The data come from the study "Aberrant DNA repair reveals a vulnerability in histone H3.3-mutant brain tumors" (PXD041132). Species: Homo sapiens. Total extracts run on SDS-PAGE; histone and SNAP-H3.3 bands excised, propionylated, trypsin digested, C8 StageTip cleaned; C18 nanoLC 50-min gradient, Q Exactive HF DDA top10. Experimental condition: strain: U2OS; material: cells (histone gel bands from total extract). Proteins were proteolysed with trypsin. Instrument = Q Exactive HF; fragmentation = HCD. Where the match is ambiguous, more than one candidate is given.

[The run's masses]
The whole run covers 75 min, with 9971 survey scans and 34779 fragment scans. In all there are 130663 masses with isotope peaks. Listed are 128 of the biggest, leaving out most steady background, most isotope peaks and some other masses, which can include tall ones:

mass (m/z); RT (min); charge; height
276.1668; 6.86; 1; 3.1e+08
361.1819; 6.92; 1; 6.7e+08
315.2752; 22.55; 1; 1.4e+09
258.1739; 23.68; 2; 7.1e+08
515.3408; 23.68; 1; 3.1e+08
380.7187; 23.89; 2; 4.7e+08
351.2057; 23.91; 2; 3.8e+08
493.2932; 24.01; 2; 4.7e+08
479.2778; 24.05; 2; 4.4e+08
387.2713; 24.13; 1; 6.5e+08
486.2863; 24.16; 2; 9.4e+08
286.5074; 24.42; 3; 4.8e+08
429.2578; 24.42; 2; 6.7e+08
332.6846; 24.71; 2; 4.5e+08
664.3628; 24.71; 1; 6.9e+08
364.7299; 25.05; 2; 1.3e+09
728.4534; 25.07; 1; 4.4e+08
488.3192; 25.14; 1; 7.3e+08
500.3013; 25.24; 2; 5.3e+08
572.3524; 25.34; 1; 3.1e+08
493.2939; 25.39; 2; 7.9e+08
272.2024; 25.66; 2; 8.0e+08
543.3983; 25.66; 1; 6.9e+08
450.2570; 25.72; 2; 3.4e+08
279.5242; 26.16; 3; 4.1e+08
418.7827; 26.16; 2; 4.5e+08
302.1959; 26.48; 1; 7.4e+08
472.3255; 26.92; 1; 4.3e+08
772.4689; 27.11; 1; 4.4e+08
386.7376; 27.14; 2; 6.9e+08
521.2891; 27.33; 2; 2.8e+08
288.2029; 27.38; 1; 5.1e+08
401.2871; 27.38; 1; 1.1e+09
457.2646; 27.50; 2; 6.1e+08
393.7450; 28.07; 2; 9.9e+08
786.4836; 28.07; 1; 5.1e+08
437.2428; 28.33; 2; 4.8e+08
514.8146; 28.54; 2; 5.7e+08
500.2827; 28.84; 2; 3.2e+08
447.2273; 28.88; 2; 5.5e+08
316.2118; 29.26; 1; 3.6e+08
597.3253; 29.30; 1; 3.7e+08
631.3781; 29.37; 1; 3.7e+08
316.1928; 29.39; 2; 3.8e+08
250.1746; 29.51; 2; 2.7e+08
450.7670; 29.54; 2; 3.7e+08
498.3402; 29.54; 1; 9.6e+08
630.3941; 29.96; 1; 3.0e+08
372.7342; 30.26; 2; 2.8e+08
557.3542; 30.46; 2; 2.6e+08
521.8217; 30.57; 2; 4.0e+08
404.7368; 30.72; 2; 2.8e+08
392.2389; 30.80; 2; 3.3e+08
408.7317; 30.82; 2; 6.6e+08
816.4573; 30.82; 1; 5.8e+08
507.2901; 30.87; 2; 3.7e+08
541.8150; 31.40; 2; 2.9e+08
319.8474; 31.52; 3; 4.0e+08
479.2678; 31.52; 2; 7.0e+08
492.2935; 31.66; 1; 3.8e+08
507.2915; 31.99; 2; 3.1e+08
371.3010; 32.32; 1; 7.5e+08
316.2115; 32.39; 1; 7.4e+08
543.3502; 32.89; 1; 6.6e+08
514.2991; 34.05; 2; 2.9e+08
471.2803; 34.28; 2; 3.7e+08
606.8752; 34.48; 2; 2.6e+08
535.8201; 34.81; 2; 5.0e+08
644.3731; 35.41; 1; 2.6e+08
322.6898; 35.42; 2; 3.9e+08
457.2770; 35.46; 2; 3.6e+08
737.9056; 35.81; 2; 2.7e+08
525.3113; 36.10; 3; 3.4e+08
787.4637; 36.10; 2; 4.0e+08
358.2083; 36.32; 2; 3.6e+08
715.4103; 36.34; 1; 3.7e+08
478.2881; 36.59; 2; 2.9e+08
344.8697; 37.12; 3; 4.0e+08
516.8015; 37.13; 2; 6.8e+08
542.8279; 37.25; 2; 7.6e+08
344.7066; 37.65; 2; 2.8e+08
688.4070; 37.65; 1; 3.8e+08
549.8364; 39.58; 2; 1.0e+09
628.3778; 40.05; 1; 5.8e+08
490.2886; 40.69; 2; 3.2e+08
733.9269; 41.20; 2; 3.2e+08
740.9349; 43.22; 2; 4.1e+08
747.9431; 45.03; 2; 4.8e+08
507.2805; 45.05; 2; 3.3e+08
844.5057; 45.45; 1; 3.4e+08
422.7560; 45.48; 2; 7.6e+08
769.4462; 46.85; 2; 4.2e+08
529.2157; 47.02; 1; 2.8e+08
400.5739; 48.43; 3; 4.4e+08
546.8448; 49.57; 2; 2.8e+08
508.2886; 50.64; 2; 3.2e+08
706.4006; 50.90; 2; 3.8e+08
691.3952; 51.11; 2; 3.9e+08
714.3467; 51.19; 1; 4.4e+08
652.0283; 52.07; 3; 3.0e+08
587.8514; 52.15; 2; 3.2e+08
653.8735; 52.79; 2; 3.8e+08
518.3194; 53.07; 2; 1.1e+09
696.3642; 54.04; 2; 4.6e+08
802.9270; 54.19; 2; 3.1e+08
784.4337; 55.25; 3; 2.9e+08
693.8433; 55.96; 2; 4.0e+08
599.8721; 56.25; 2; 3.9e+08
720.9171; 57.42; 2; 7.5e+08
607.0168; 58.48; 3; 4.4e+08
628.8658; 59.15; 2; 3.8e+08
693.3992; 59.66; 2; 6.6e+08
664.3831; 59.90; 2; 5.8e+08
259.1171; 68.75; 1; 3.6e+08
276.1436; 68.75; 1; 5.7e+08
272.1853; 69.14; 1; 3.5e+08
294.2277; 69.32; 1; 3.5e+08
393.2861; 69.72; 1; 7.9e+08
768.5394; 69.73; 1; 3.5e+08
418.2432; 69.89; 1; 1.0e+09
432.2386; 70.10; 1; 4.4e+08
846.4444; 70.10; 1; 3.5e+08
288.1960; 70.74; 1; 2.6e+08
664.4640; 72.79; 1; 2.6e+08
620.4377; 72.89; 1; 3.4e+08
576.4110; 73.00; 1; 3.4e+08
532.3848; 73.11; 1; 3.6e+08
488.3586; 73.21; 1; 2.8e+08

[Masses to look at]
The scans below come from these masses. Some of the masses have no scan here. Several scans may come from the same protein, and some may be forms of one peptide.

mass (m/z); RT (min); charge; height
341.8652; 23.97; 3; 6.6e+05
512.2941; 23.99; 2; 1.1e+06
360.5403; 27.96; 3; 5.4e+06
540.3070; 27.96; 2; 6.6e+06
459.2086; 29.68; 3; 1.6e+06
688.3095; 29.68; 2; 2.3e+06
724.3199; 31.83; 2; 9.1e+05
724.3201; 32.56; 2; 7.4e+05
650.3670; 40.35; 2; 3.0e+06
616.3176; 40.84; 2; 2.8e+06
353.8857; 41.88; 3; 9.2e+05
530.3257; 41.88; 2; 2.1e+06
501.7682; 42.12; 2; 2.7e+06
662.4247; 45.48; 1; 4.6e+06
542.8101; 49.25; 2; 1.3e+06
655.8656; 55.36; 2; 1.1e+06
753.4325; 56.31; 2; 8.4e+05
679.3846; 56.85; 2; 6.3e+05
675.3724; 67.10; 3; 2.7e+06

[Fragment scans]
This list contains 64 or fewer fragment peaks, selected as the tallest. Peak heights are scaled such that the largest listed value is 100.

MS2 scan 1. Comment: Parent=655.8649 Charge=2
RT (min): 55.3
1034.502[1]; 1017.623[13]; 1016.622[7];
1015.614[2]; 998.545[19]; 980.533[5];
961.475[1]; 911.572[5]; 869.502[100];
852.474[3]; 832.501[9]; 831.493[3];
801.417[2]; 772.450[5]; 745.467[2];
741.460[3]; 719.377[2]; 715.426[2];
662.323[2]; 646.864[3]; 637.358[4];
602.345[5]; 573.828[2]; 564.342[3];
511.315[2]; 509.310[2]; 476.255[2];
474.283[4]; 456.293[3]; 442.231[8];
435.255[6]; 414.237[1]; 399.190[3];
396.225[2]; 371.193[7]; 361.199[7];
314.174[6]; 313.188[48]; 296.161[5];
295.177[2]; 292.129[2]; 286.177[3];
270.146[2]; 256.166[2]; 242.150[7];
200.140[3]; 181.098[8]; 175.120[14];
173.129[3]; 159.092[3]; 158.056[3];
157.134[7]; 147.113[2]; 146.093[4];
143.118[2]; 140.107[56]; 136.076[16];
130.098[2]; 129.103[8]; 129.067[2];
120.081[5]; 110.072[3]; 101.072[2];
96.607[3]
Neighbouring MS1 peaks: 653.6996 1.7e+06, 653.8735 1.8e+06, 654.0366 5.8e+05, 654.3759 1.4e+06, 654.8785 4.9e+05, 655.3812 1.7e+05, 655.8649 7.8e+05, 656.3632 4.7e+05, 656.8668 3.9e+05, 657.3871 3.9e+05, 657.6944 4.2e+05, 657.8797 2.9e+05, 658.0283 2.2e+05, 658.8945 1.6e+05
Peptide matches: {"AGK[Propionyl]EPGLQIWR": 0.90}
From: Gelsolin (GSN, P06396)
Fragment annotation: 869.50 [y7]; 313.19 [b3]; 998.55 [y8]; 175.12 [y1]; 442.23 [b4]; 371.19 [internal GK[Propionyl]E]; 242.15 [internal GK[Propionyl]]; 361.20 [y2]; 314.17 [internal K[Propionyl]E]; 435.26 [y7 2+]; 980.53 [y8-H2O]; 772.45 [y6]; 602.35 [y4]; 296.16 [b3-NH3]; 474.28 [y3]; 646.86 [precursor-H2O 2+]; 852.47 [y7-NH3]; 286.18 [internal K[Propionyl]E-CO]; 159.09 [imm W]; 396.23 [internal PGLQ]; 270.15 [b5 2+]; 715.43 [y5]; 509.31 [internal PGLQI]; 101.07 [a2]; 129.07 [b2]; 295.18 [b3-H2O]; 414.24 [a4]

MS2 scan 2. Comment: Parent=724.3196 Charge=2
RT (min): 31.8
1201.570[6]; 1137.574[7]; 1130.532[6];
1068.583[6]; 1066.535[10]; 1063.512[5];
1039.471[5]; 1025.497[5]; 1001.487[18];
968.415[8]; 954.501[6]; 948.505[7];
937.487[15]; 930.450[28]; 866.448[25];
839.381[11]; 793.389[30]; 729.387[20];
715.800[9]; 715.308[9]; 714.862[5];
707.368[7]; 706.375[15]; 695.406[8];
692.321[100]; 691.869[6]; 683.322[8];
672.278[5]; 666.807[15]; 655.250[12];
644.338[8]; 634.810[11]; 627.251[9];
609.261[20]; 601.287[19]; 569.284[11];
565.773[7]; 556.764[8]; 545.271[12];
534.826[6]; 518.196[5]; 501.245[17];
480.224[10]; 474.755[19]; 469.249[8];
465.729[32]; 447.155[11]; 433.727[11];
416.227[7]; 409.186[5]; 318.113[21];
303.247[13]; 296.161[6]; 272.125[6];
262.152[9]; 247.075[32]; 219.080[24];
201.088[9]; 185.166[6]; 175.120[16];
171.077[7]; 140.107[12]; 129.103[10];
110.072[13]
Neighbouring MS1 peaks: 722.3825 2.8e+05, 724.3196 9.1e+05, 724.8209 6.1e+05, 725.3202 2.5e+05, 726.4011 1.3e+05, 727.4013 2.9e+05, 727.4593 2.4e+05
Peptide matches: {"DMAEAHK[Propionyl]EAM[Oxidation]SR": 0.90}
From: 26S proteasome non-ATPase regulatory subunit 9 (PSMD9, O00233)
Fragment annotation: 692.32 [precursor-CH4SO 2+]; 465.73 [y7 2+]; 247.08 [b2]; 793.39 [y6]; 930.45 [y7]; 866.45 [y7-CH4SO]; 219.08 [a2]; 318.11 [b3]; 609.26 [y5]; 729.39 [y6-CH4SO]; 601.29 [y10 2+]; 1001.49 [y8]; 501.25 [y8 2+]; 175.12 [y1]; 937.49 [y8-CH4SO]; 666.81 [y11 2+]; 110.07 [imm H]; 655.25 [b6]; 545.27 [y5-CH4SO]; 447.16 [b4]; 839.38 [b7]; 433.73 [y7-CH4SO 2+]; 569.28 [y10-CH4SO 2+]; 634.81 [y11-CH4SO 2+]; 480.22 [y4]; 1066.54 [y9-CH4SO]; 715.31 [precursor-H2O 2+]; 262.15 [y2]; 715.80 [precursor-NH3 2+]; 201.09 [internal AE]; 469.25 [y8-CH4SO 2+]; 968.42 [b8]; 556.76 [y9-H2O 2+]; 1137.57 [y10-CH4SO]; 565.77 [y9 2+]; 416.23 [y4-CH4SO]; 272.13 [internal AEA]; 1130.53 [y9]; 1201.57 [y10]; 518.20 [b5]; 409.19 [y3]

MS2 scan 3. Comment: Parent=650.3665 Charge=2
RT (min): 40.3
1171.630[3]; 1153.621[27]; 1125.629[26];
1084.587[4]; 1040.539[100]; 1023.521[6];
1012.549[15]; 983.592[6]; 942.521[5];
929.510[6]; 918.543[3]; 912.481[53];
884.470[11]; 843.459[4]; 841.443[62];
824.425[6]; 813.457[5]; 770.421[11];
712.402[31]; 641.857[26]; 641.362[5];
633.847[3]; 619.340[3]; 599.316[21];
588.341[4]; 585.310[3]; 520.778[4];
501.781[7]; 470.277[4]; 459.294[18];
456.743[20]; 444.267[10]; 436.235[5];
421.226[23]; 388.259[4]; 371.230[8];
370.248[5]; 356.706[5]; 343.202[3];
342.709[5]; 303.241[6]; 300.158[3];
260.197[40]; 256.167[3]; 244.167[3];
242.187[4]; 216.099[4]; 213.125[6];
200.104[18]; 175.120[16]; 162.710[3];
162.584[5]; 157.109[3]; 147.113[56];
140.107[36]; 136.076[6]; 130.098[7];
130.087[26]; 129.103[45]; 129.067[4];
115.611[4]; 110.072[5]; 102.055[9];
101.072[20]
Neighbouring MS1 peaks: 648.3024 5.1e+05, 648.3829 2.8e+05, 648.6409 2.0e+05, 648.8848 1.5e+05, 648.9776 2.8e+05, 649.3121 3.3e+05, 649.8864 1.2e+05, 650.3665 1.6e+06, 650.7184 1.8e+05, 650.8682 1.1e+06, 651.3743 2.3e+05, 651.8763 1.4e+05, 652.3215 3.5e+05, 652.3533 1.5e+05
Peptide matches: {"RK[Propionyl]EEIEAQIK": 0.90}
From: 26S proteasome non-ATPase regulatory subunit 9 (PSMD9, O00233)
Fragment annotation: 1040.54 [b8]; 841.44 [b6]; 147.11 [y1]; 912.48 [b7]; 129.10 [y1-H2O]; 260.20 [y2]; 712.40 [b5]; 1153.62 [b9]; 130.09 [y1-NH3]; 641.86 [precursor-NH3 2+]; 1125.63 [y9-H2O]; 421.23 [b6 2+]; 599.32 [b4]; 456.74 [b7 2+]; 101.07 [imm Q]; 200.10 [internal AQ]; 459.29 [y4]; 1012.55 [a8]; 102.06 [imm E]; 371.23 [y3-NH3]; 1023.52 [b8-NH3]; 824.43 [b6-NH3]; 641.36 [precursor-H2O 2+]; 356.71 [b5 2+]; 370.25 [y3-H2O]; 242.19 [y2-H2O]; 388.26 [y3]; 470.28 [b3]; 520.78 [b8 2+]; 588.34 [y5]

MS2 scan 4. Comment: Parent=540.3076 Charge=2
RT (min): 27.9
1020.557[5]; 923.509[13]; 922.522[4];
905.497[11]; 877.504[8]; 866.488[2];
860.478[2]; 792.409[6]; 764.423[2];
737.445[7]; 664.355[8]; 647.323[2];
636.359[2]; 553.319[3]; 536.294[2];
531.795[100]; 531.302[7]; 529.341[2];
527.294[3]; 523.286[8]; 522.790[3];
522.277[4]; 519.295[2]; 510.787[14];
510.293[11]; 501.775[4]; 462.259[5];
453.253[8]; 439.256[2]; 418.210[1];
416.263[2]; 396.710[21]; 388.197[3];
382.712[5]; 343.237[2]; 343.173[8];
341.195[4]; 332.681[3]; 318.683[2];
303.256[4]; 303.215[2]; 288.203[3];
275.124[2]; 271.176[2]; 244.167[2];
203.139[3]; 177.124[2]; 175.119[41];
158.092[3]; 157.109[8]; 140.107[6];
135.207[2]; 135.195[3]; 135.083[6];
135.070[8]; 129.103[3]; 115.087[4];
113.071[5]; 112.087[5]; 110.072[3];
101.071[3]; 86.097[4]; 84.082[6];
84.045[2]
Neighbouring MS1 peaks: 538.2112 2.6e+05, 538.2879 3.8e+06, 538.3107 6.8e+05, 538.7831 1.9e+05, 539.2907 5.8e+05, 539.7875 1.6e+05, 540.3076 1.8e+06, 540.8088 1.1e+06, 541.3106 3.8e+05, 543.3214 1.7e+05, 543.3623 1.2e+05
Peptide matches: {"RGEK[Propionyl]HQLR": 0.90}
From: 26S proteasome non-ATPase regulatory subunit 9 (PSMD9, O00233)
Fragment annotation: 531.80 [precursor-NH3 2+]; 175.12 [y1]; 396.71 [b6 2+]; 923.51 [y7]; 905.50 [b7]; 157.11 [y1-H2O]; 453.25 [b7 2+]; 664.36 [b5]; 877.50 [a7]; 343.17 [b3]; 737.45 [y5]; 531.30 [precursor-H2O 2+]; 792.41 [b6]; 462.26 [y7 2+]; 112.09 [imm R-NH3]; 86.10 [imm L/I]; 553.32 [y4]; 158.09 [y1-NH3]; 527.29 [b4]; 101.07 [imm Q]; 388.20 [b6-NH3 2+]; 288.20 [y2]; 332.68 [b5 2+]; 110.07 [imm H]; 271.18 [y2-NH3]; 764.42 [a6]; 647.32 [b5-NH3]; 416.26 [y3]; 84.05 [imm E-H2O]; 636.36 [a5]; 866.49 [y6]; 536.29 [y4-NH3]

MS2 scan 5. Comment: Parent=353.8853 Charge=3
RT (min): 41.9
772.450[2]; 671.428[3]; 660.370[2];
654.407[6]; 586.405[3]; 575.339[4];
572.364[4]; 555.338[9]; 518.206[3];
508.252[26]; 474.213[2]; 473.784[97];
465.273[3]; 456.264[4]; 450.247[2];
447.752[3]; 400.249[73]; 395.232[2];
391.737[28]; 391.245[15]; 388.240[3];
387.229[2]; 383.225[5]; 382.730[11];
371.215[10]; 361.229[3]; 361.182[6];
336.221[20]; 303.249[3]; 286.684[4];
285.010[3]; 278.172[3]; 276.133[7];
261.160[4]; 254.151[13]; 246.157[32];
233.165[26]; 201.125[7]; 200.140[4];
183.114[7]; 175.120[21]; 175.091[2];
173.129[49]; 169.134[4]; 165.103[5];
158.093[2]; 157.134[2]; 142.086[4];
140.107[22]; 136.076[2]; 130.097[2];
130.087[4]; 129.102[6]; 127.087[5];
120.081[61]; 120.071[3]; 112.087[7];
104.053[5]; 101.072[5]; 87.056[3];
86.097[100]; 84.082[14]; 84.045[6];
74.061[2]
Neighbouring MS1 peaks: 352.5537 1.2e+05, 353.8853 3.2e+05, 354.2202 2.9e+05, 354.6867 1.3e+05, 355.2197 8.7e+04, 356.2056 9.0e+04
Peptide matches: {"LFQVK[Propionyl]GRR": 0.85}
From: Gelsolin (GSN, P06396)
Fragment annotation: 86.10 [imm L/I]; 473.78 [y7 2+]; 400.25 [y6 2+]; 120.08 [imm F]; 391.74 [y6-NH3 2+]; 233.17 [a2]; 175.12 [y1]; 336.22 [y5 2+]; 555.34 [y4-NH3]; 112.09 [imm R-NH3]; 276.13 [internal FQ]; 84.05 [imm Q-NH3]; 654.41 [b5-H2O]; 101.07 [imm Q]; 261.16 [b2]; 286.68 [y4 2+]; 572.36 [y4]; 465.27 [y7-NH3 2+]; 278.17 [y4-NH3 2+]; 361.23 [a3]; 671.43 [y5]; 388.24 [y3]; 158.09 [y1-NH3]

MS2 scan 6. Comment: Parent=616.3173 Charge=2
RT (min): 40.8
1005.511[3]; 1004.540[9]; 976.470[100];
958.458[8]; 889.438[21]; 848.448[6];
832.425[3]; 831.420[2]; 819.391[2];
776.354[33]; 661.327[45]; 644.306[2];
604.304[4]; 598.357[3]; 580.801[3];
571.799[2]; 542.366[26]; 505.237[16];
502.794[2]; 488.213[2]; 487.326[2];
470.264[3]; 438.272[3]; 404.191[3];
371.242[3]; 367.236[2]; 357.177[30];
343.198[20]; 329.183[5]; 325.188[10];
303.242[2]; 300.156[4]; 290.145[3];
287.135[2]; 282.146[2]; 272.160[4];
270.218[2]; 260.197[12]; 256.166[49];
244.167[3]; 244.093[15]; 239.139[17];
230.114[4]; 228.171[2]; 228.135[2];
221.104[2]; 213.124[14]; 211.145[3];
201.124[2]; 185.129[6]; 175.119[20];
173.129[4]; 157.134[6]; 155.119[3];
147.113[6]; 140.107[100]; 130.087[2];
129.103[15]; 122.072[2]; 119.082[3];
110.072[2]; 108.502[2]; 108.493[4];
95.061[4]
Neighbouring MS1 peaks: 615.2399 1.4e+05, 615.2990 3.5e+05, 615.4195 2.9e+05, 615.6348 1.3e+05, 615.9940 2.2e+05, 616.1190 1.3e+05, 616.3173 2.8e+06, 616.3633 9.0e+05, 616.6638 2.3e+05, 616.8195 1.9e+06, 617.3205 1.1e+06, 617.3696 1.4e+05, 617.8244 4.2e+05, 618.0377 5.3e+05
Peptide matches: {"AK[Propionyl]SLDGVTNDR": 0.90}
From: 7-dehydrocholesterol reductase (DHCR7, Q9UBM7)
Fragment annotation: 976.47 [y9]; 256.17 [b2]; 661.33 [y6]; 776.35 [y7]; 889.44 [y8]; 175.12 [y1]; 343.20 [b3]; 239.14 [b2-NH3]; 505.24 [y4]; 325.19 [b3-H2O]; 958.46 [y9-H2O]; 272.16 [internal K[Propionyl]S]; 173.13 [internal SL-CO]; 604.30 [y5]; 244.17 [internal K[Propionyl]S-CO]; 580.80 [y10 2+]; 290.15 [y2]; 438.27 [b4-H2O]; 404.19 [y3]; 201.12 [internal SL]; 228.17 [a2]; 644.31 [y6-NH3]; 488.21 [y4-NH3]; 571.80 [y10-H2O 2+]

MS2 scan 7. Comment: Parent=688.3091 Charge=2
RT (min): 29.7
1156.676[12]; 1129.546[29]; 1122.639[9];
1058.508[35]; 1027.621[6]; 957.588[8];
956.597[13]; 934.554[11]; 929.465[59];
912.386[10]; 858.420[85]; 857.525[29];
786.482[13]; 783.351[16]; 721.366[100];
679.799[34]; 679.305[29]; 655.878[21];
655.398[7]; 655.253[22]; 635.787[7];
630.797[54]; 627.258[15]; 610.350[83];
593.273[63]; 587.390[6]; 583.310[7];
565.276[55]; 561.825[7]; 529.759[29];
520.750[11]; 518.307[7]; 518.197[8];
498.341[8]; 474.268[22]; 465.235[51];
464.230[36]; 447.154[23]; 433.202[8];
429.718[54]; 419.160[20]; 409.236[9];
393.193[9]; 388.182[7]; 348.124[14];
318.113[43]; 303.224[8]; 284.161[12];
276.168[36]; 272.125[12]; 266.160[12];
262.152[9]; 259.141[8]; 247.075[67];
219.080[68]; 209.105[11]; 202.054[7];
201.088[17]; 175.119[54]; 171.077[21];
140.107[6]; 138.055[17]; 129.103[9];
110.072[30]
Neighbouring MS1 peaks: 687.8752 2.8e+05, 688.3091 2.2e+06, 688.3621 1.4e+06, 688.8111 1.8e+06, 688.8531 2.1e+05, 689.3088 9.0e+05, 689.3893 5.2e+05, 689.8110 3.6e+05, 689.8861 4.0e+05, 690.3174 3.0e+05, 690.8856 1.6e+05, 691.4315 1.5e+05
Relative to scan 2, the neutral mass is about 72.02 Da lighter. Shared peaks include that scan's b2, b3, b4, b5, b6, y1 and y2. Shifted by that mass, divided by the ion's charge: that scan's y6 to 721.37, y7 to 858.42, y7 2+ to 429.72, y8 to 929.47, y8 2+ to 465.24.
Peptide matches: {"DMAEAHKEAMSR": 0.99}
From: 26S proteasome non-ATPase regulatory subunit 9 (PSMD9, O00233)
Fragment annotation: 721.37 [y6]; 858.42 [y7]; 219.08 [a2]; 247.08 [b2]; 593.27 [y5]; 929.47 [y8]; 565.28 [y10 2+]; 429.72 [y7 2+]; 175.12 [y1]; 630.80 [y11 2+]; 465.24 [y8 2+]; 318.11 [b3]; 464.23 [y4]; 1058.51 [y9]; 679.80 [precursor-NH3 2+]; 110.07 [imm H]; 679.31 [precursor-H2O 2+]; 1129.55 [y10]; 529.76 [y9 2+]; 447.15 [b4]; 655.25 [b6]; 419.16 [a4]; 201.09 [internal AE]; 783.35 [b7]; 627.26 [a6]; 266.16 [internal HK]; 272.13 [internal AEA]; 520.75 [y9-H2O 2+]; 209.11 [internal AH]; 912.39 [b8]; 262.15 [y2]; 393.19 [y3]; 518.20 [b5]

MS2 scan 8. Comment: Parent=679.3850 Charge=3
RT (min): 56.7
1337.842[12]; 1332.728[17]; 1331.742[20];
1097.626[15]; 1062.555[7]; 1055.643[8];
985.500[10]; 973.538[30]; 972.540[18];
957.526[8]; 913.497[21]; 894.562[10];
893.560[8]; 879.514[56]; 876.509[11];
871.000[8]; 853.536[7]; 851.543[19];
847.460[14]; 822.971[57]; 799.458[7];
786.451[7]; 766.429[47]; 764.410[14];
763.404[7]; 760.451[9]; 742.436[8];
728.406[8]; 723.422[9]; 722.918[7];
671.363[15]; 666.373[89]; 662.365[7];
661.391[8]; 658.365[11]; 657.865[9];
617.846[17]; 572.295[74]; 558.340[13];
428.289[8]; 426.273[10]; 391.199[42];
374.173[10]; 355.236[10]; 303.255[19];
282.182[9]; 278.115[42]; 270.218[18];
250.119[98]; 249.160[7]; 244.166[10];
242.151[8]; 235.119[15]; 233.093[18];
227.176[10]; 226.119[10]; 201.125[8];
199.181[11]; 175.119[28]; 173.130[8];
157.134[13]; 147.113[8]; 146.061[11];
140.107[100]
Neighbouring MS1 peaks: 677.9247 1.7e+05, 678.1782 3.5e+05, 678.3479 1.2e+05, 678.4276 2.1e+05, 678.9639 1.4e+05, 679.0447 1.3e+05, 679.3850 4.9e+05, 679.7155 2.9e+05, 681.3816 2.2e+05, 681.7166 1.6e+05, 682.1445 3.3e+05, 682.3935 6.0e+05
Peptide matches: {"NYLLSLPHK[Propionyl]NKVPWNR at M+1": 0.90}
From: Mitogen-activated protein kinase 1 (MAPK1, P28482)
Fragment annotation: 250.12 [a2]; 666.37 [y10 2+]; 572.30 [y4]; 822.97 [y13 2+]; 879.51 [y14 2+]; 766.43 [y12 2+]; 391.20 [b3]; 278.12 [b2]; 175.12 [y1]; 913.50 [y7]; 1331.74 [y10]; 617.85 [y9 2+]; 1097.63 [y8]; 671.36 [y5]; 235.12 [internal PH]; 658.37 [y10-NH3 2+ 13C]; 199.18 [internal LL-CO]; 374.17 [b3-NH3]; 227.18 [internal LL]; 657.87 [y10-NH3 2+]; 723.42 [b12-H2O 2+]; 760.45 [internal PHK[Propionyl]NKV]; 201.13 [internal LS]; 173.13 [internal LS-CO]; 871.00 [y14-NH3 2+]; 799.46 [y6]; 722.92 [y11 2+]

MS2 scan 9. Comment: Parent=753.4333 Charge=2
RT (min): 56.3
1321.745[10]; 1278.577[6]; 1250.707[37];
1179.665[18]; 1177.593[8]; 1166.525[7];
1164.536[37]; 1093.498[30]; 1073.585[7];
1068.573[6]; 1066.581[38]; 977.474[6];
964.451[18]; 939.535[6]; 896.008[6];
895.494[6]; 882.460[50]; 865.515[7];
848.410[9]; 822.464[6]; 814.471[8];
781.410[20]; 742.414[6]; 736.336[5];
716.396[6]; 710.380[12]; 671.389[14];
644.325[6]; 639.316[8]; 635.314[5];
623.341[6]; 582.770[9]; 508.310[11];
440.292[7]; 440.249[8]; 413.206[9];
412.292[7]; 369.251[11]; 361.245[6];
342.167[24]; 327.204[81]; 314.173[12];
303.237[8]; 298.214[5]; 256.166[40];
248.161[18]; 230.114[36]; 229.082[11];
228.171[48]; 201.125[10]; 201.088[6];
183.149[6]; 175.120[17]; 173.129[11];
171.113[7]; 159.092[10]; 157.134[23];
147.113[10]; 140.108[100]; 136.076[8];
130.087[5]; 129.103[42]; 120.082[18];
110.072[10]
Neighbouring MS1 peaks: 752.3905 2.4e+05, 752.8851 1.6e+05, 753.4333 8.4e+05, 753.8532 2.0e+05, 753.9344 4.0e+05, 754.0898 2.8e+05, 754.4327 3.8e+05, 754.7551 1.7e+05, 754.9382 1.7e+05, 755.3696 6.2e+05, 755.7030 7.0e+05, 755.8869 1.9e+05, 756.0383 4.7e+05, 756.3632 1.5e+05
Peptide matches: {"K[Propionyl]AALK[Propionyl]TASDFITK": 0.90}
From: Gelsolin (GSN, P06396)
Fragment annotation: 327.20 [b3]; 882.46 [y8]; 228.17 [a2]; 129.10 [y1-H2O]; 256.17 [b2]; 1066.58 [y9]; 1250.71 [y11]; 157.13 [a1]; 781.41 [y7]; 1179.67 [y10]; 120.08 [imm F]; 248.16 [y2]; 710.38 [y6]; 369.25 [internal ALK[Propionyl]]; 508.31 [y4]; 1321.75 [y12]; 147.11 [y1]; 865.52 [b8-H2O]; 440.29 [b4]; 412.29 [a4]; 361.25 [y3]; 623.34 [y5]; 298.21 [internal LK[Propionyl]]; 130.09 [y1-NH3]

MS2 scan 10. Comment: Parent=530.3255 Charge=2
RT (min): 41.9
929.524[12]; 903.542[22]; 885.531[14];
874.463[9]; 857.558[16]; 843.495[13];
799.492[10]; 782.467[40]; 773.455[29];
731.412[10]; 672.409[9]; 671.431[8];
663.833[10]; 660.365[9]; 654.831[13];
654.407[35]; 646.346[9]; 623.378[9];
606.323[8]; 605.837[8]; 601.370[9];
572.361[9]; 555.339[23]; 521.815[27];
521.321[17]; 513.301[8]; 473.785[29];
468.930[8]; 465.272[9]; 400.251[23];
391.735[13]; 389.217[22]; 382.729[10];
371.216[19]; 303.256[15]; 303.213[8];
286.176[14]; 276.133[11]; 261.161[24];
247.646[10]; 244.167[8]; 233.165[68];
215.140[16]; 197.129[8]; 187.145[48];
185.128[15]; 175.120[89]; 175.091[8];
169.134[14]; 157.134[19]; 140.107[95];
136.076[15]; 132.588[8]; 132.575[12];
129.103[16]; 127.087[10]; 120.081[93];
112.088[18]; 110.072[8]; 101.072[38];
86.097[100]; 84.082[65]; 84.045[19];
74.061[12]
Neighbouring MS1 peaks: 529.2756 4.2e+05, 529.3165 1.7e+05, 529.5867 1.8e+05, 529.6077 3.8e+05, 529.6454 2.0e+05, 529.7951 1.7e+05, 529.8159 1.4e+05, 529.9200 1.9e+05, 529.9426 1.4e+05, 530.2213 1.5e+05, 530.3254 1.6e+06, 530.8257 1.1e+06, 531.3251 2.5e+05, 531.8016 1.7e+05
The same neutral mass as scan 5, at another charge and at about the same time. The peaks in common include scan 5's b2, y1, y4, y5, y6 2+ and y7 2+.
Peptide matches: {"LFQVK[Propionyl]GRR": 0.80}
From: Gelsolin (GSN, P06396), if the peptide is right
Fragment annotation: 86.10 [imm L/I]; 120.08 [imm F]; 175.12 [y1]; 233.17 [a2]; 782.47 [y6-NH3]; 101.07 [imm Q]; 654.41 [b5-H2O]; 473.79 [y7 2+]; 521.82 [precursor-NH3 2+]; 261.16 [b2]; 400.25 [y6 2+]; 555.34 [y4-NH3]; 389.22 [b3]; 371.22 [y3-NH3]; 84.05 [imm Q-NH3]; 112.09 [imm R-NH3]; 521.32 [precursor-H2O 2+]; 885.53 [b7]; 391.74 [y6-NH3 2+]; 929.52 [y7-NH3]; 276.13 [internal FQ]; 799.49 [y6]; 672.41 [b5]; 572.36 [y4]; 465.27 [y7-NH3 2+]; 671.43 [y5]

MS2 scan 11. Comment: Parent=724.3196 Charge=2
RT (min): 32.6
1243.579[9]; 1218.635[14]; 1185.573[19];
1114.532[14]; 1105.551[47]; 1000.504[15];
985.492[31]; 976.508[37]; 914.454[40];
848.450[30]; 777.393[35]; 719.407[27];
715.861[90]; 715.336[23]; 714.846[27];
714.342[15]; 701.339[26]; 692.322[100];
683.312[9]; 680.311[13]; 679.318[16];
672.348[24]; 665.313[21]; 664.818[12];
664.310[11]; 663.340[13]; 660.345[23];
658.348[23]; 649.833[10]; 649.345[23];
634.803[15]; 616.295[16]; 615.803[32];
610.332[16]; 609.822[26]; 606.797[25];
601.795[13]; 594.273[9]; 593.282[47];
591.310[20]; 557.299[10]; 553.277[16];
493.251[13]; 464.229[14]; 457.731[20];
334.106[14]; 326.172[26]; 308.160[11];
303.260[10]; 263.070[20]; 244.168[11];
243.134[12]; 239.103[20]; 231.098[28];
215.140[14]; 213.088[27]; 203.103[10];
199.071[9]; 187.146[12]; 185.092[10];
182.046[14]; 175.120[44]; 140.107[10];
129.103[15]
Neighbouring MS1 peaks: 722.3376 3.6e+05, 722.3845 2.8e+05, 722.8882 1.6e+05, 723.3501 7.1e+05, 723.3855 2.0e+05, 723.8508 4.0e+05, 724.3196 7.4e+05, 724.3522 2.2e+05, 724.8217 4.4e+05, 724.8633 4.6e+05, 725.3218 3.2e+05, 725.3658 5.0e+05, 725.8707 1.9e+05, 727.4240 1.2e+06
Peptide matches: {"DM[Oxidation]AEAHK[Propionyl]EAMSR": 0.90}
From: 26S proteasome non-ATPase regulatory subunit 9 (PSMD9, O00233)
Fragment annotation: 692.32 [precursor-CH4SO 2+]; 175.12 [y1]; 914.45 [y7]; 777.39 [y6]; 985.49 [y8]; 263.07 [b2]; 457.73 [y7 2+]; 1185.57 [y10]; 1114.53 [y9]; 464.23 [y4]; 334.11 [b3]; 493.25 [y8 2+]; 199.07 [b2-CH4SO]

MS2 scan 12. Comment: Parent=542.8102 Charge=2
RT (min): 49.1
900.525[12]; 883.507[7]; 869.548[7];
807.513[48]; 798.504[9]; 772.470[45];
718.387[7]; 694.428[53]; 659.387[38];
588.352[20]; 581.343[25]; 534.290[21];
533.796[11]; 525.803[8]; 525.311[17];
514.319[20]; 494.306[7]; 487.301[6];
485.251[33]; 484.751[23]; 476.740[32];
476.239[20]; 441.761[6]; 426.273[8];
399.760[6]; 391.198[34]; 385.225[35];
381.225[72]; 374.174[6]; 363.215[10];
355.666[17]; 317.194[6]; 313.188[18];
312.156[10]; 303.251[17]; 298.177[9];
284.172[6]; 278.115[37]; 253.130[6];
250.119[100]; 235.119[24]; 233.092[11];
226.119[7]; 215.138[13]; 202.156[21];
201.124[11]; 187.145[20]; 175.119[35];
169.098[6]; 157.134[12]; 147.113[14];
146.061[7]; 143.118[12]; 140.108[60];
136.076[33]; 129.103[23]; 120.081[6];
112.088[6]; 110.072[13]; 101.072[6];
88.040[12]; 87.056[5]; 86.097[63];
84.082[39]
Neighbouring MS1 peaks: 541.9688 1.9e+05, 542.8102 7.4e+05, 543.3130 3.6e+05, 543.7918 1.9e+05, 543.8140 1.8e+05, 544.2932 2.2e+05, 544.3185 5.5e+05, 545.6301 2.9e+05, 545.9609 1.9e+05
Peptide matches: {"NYLLSLPHK": 0.99}
From: Mitogen-activated protein kinase 1 (MAPK1, P28482)
Fragment annotation: 250.12 [a2]; 381.23 [y3]; 86.10 [imm L/I]; 694.43 [y6]; 807.51 [y7]; 84.08 [imm K-NH3]; 278.12 [b2]; 391.20 [b3]; 136.08 [imm Y]; 581.34 [y5]; 235.12 [internal PH]; 129.10 [y1-H2O]; 147.11 [y1]; 110.07 [imm H]; 201.12 [internal LS]; 363.22 [y3-H2O]; 298.18 [internal SLP]; 494.31 [y4]; 284.17 [y2]; 374.17 [b3-NH3]; 87.06 [a1]

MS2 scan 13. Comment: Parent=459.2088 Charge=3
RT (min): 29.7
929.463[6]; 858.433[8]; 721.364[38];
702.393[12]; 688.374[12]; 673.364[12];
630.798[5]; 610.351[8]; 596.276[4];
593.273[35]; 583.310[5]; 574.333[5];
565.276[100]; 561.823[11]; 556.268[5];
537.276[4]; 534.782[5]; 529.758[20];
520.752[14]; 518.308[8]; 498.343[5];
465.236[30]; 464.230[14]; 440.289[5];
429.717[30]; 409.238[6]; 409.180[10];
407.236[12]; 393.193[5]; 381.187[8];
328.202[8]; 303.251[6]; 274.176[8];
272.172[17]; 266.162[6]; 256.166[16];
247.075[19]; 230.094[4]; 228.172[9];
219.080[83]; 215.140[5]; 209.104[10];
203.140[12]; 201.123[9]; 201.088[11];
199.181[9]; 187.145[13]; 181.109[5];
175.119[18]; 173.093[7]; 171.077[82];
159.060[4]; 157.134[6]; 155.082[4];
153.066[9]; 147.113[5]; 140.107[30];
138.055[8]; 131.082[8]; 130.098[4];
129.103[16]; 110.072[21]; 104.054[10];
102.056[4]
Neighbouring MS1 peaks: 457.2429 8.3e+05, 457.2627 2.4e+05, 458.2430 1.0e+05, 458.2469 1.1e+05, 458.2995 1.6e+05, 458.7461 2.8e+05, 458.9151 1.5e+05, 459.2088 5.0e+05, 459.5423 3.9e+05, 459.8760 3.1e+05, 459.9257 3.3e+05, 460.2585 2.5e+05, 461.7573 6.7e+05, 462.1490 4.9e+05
Same neutral mass as scan 7, in a different charge state and at about the same time. Shared peaks include that scan's y6, y7, y7 2+, y8, y8 2+, y9 2+, y10 2+ and y11 2+.
Peptide matches: {"DMAEAHKEAMSR": 0.99}
From: 26S proteasome non-ATPase regulatory subunit 9 (PSMD9, O00233)
Fragment annotation: 565.28 [y10 2+]; 219.08 [a2]; 721.36 [y6]; 593.27 [y5]; 465.24 [y8 2+]; 429.72 [y7 2+]; 110.07 [imm H]; 529.76 [y9 2+]; 247.08 [b2]; 175.12 [y1]; 464.23 [y4]; 520.75 [y9-H2O 2+]; 201.09 [internal AE]; 209.10 [internal AH]; 104.05 [imm M]; 858.43 [y7]; 173.09 [internal AE-CO]; 929.46 [y8]; 266.16 [internal HK]; 556.27 [y10-H2O 2+]; 393.19 [y3]; 181.11 [internal AH-CO]; 630.80 [y11 2+]; 102.06 [imm E]

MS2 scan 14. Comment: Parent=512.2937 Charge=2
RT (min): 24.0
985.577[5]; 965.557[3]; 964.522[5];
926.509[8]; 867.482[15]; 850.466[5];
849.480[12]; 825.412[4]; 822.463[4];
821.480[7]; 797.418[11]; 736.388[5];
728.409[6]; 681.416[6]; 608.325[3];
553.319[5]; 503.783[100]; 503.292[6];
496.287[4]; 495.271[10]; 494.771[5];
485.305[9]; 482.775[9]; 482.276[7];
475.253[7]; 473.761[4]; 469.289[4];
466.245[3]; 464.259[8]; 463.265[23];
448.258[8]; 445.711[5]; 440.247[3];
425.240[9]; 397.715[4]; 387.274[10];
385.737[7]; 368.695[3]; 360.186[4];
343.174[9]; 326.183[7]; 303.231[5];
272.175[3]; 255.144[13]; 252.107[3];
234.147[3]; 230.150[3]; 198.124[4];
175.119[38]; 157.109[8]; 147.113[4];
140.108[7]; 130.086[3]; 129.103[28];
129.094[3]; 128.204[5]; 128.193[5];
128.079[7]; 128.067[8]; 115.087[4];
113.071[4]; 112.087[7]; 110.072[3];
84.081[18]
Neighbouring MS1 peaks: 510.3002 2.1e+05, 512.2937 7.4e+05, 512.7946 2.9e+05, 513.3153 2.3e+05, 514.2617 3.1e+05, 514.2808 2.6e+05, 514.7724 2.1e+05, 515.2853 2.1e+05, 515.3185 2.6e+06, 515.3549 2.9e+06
Compared with scan 4, the neutral mass is about 56.03 Da lighter. The peaks in common include that scan's b3, y1 and y4. Shifted by that mass, divided by the ion's charge: that scan's b5 to 608.33, b6 to 736.39, b6 2+ to 368.70, b7 to 849.48, b7 2+ to 425.24.
Peptide matches: {"RGEKHQLR": 0.98}
From: 26S proteasome non-ATPase regulatory subunit 9 (PSMD9, O00233)
Fragment annotation: 503.78 [precursor-NH3 2+]; 175.12 [y1]; 84.08 [imm K-NH3]; 867.48 [y7]; 849.48 [b7]; 425.24 [b7 2+]; 343.17 [b3]; 157.11 [y1-H2O]; 821.48 [a7]; 112.09 [imm R-NH3]; 503.29 [precursor-H2O 2+]; 681.42 [y5]; 736.39 [b6]; 850.47 [y7-NH3]; 553.32 [y4]; 360.19 [b6-NH3 2+]; 110.07 [imm H]; 608.33 [b5]; 368.70 [b6 2+]

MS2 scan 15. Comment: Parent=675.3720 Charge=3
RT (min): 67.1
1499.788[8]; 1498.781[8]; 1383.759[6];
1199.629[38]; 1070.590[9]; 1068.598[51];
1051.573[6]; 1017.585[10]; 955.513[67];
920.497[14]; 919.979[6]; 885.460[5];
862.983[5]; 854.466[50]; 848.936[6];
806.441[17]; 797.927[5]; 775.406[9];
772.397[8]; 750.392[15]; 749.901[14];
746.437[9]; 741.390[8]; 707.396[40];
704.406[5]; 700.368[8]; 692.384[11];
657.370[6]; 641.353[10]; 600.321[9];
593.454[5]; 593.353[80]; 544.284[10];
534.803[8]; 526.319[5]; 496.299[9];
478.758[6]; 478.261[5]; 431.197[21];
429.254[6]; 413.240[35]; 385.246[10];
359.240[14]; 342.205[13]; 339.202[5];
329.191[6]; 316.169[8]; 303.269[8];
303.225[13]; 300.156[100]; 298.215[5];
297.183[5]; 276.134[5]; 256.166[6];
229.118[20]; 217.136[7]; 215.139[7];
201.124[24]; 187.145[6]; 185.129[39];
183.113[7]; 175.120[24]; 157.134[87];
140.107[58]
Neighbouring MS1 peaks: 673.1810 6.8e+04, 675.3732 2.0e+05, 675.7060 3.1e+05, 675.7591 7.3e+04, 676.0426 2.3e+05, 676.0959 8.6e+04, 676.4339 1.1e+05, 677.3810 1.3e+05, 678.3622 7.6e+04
Peptide matches: {"ALDLLDK[Propionyl]MLTFNPHK[Propionyl]R": 0.90}
From: Mitogen-activated protein kinase 1 (MAPK1, P28482)
Fragment annotation: 300.16 [b3]; 157.13 [a2]; 593.35 [y4]; 955.51 [y7]; 1068.60 [y8]; 854.47 [y6]; 707.40 [y5]; 185.13 [b2]; 1199.63 [y9]; 413.24 [b4]; 175.12 [y1]; 201.12 [internal LD-CO]; 431.20 [internal DK[Propionyl]M]; 229.12 [internal LD]; 806.44 [y12 2+]; 359.24 [y2]; 749.90 [y11 2+]; 920.50 [y14 2+]; 342.21 [internal LDL]; 692.38 [y10 2+]; 641.35 [b6]; 385.25 [a4]; 544.28 [internal LDK[Propionyl]M]; 600.32 [y9 2+]; 496.30 [y3]; 534.80 [y8 2+]; 1499.79 [y11 13C]; 1498.78 [y11]; 316.17 [internal K[Propionyl]M]; 741.39 [y11-NH3 2+]; 215.14 [internal LT]; 429.25 [internal K[Propionyl]ML]; 1383.76 [y10]; 1051.57 [b9-H2O]; 187.15 [internal LT-CO]; 478.76 [b8 2+]; 297.18 [y4 2+]; 797.93 [y12-NH3 2+]; 526.32 [b5]; 862.98 [y13 2+]; 478.26 [y7 2+]

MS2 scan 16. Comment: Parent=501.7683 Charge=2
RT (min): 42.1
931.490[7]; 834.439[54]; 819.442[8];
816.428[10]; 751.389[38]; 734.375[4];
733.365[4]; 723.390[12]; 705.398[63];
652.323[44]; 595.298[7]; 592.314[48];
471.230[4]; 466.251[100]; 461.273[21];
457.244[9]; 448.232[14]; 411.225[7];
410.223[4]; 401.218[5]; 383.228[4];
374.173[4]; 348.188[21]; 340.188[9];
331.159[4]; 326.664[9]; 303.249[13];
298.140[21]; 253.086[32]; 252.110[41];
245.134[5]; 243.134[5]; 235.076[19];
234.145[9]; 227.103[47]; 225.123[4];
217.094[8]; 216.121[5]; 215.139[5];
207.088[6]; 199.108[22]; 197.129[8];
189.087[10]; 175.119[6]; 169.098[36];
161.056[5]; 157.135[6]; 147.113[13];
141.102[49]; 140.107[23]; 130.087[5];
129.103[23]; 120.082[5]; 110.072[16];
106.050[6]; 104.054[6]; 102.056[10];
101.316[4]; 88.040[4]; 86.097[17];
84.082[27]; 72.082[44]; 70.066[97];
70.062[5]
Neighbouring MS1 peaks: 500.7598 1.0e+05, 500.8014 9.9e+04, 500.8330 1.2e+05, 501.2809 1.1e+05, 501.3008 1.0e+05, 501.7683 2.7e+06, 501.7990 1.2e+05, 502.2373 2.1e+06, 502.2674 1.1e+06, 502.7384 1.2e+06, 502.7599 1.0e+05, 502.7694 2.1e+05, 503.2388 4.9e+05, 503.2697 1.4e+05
Peptide matches: {"APEIMLNSK": 0.99}
From: Mitogen-activated protein kinase 1 (MAPK1, P28482) (or a close relative)
Fragment annotation: 466.25 [y8 2+]; 70.07 [imm P]; 705.40 [y6]; 834.44 [y7]; 141.10 [a2]; 592.31 [y5]; 227.10 [internal PE]; 751.39 [b7-H2O]; 169.10 [b2]; 84.08 [imm K-NH3]; 129.10 [y1-H2O]; 199.11 [internal PE-CO]; 461.27 [y4]; 298.14 [b3]; 348.19 [y3]; 86.10 [imm L/I]; 147.11 [y1]; 816.43 [y7-H2O]; 102.06 [imm E]; 340.19 [internal PEI]; 234.15 [y2]; 457.24 [y8-H2O 2+]; 411.23 [b4]; 931.49 [y8]; 104.05 [imm M]; 245.13 [internal IM]; 215.14 [internal EI-CO]; 130.09 [y1-NH3]; 243.13 [internal EI]; 331.16 [y3-NH3]; 471.23 [internal PEIM]; 374.17 [internal EIM]; 383.23 [a4]; 225.12 [internal EI-H2O]

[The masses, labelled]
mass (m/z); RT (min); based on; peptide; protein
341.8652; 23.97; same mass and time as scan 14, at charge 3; RGEKHQLR; PSMD9
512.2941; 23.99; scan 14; RGEKHQLR; PSMD9
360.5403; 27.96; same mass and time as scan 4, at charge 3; RGEK[Propionyl]HQLR; PSMD9
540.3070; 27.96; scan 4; RGEK[Propionyl]HQLR; PSMD9
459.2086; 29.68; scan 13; DMAEAHKEAMSR; PSMD9
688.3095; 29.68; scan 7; DMAEAHKEAMSR; PSMD9
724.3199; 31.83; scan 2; DMAEAHK[Propionyl]EAM[Oxidation]SR; PSMD9
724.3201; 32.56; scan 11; DM[Oxidation]AEAHK[Propionyl]EAMSR; PSMD9
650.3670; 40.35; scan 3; RK[Propionyl]EEIEAQIK; PSMD9
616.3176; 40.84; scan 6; AK[Propionyl]SLDGVTNDR; DHCR7
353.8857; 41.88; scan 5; LFQVK[Propionyl]GRR; GSN
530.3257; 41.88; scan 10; LFQVK[Propionyl]GRR (uncertain); GSN, if the peptide is right
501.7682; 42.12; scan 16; APEIMLNSK; MAPK1 (or a close relative)
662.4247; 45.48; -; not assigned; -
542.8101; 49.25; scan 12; NYLLSLPHK; MAPK1
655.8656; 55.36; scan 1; AGK[Propionyl]EPGLQIWR; GSN
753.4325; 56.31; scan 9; K[Propionyl]AALK[Propionyl]TASDFITK; GSN
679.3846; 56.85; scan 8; NYLLSLPHK[Propionyl]NKVPWNR at M+1; MAPK1
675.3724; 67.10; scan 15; ALDLLDK[Propionyl]MLTFNPHK[Propionyl]R; MAPK1

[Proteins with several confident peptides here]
- Scans 1, 5 and 9: 3 peptides of Gelsolin (GSN, P06396). These scans cover residues 62-72, 189-196 and 356-368 of its 782 residues. Scan 10 may belong here too.
- Scans 2, 3, 4, 7, 11, 13 and 14: 3 peptides of 26S proteasome non-ATPase regulatory subunit 9 (PSMD9, O00233). These scans cover residues 29-38, 111-122 and 195-202 of its 223 residues.
- Scans 8, 12, 15 and 16: 4 peptides of Mitogen-activated protein kinase 1 (MAPK1, P28482). These scans cover residues 195-203, 262-277 and 286-301 of its 360 residues. 1 of the peptides could also come from a close relative.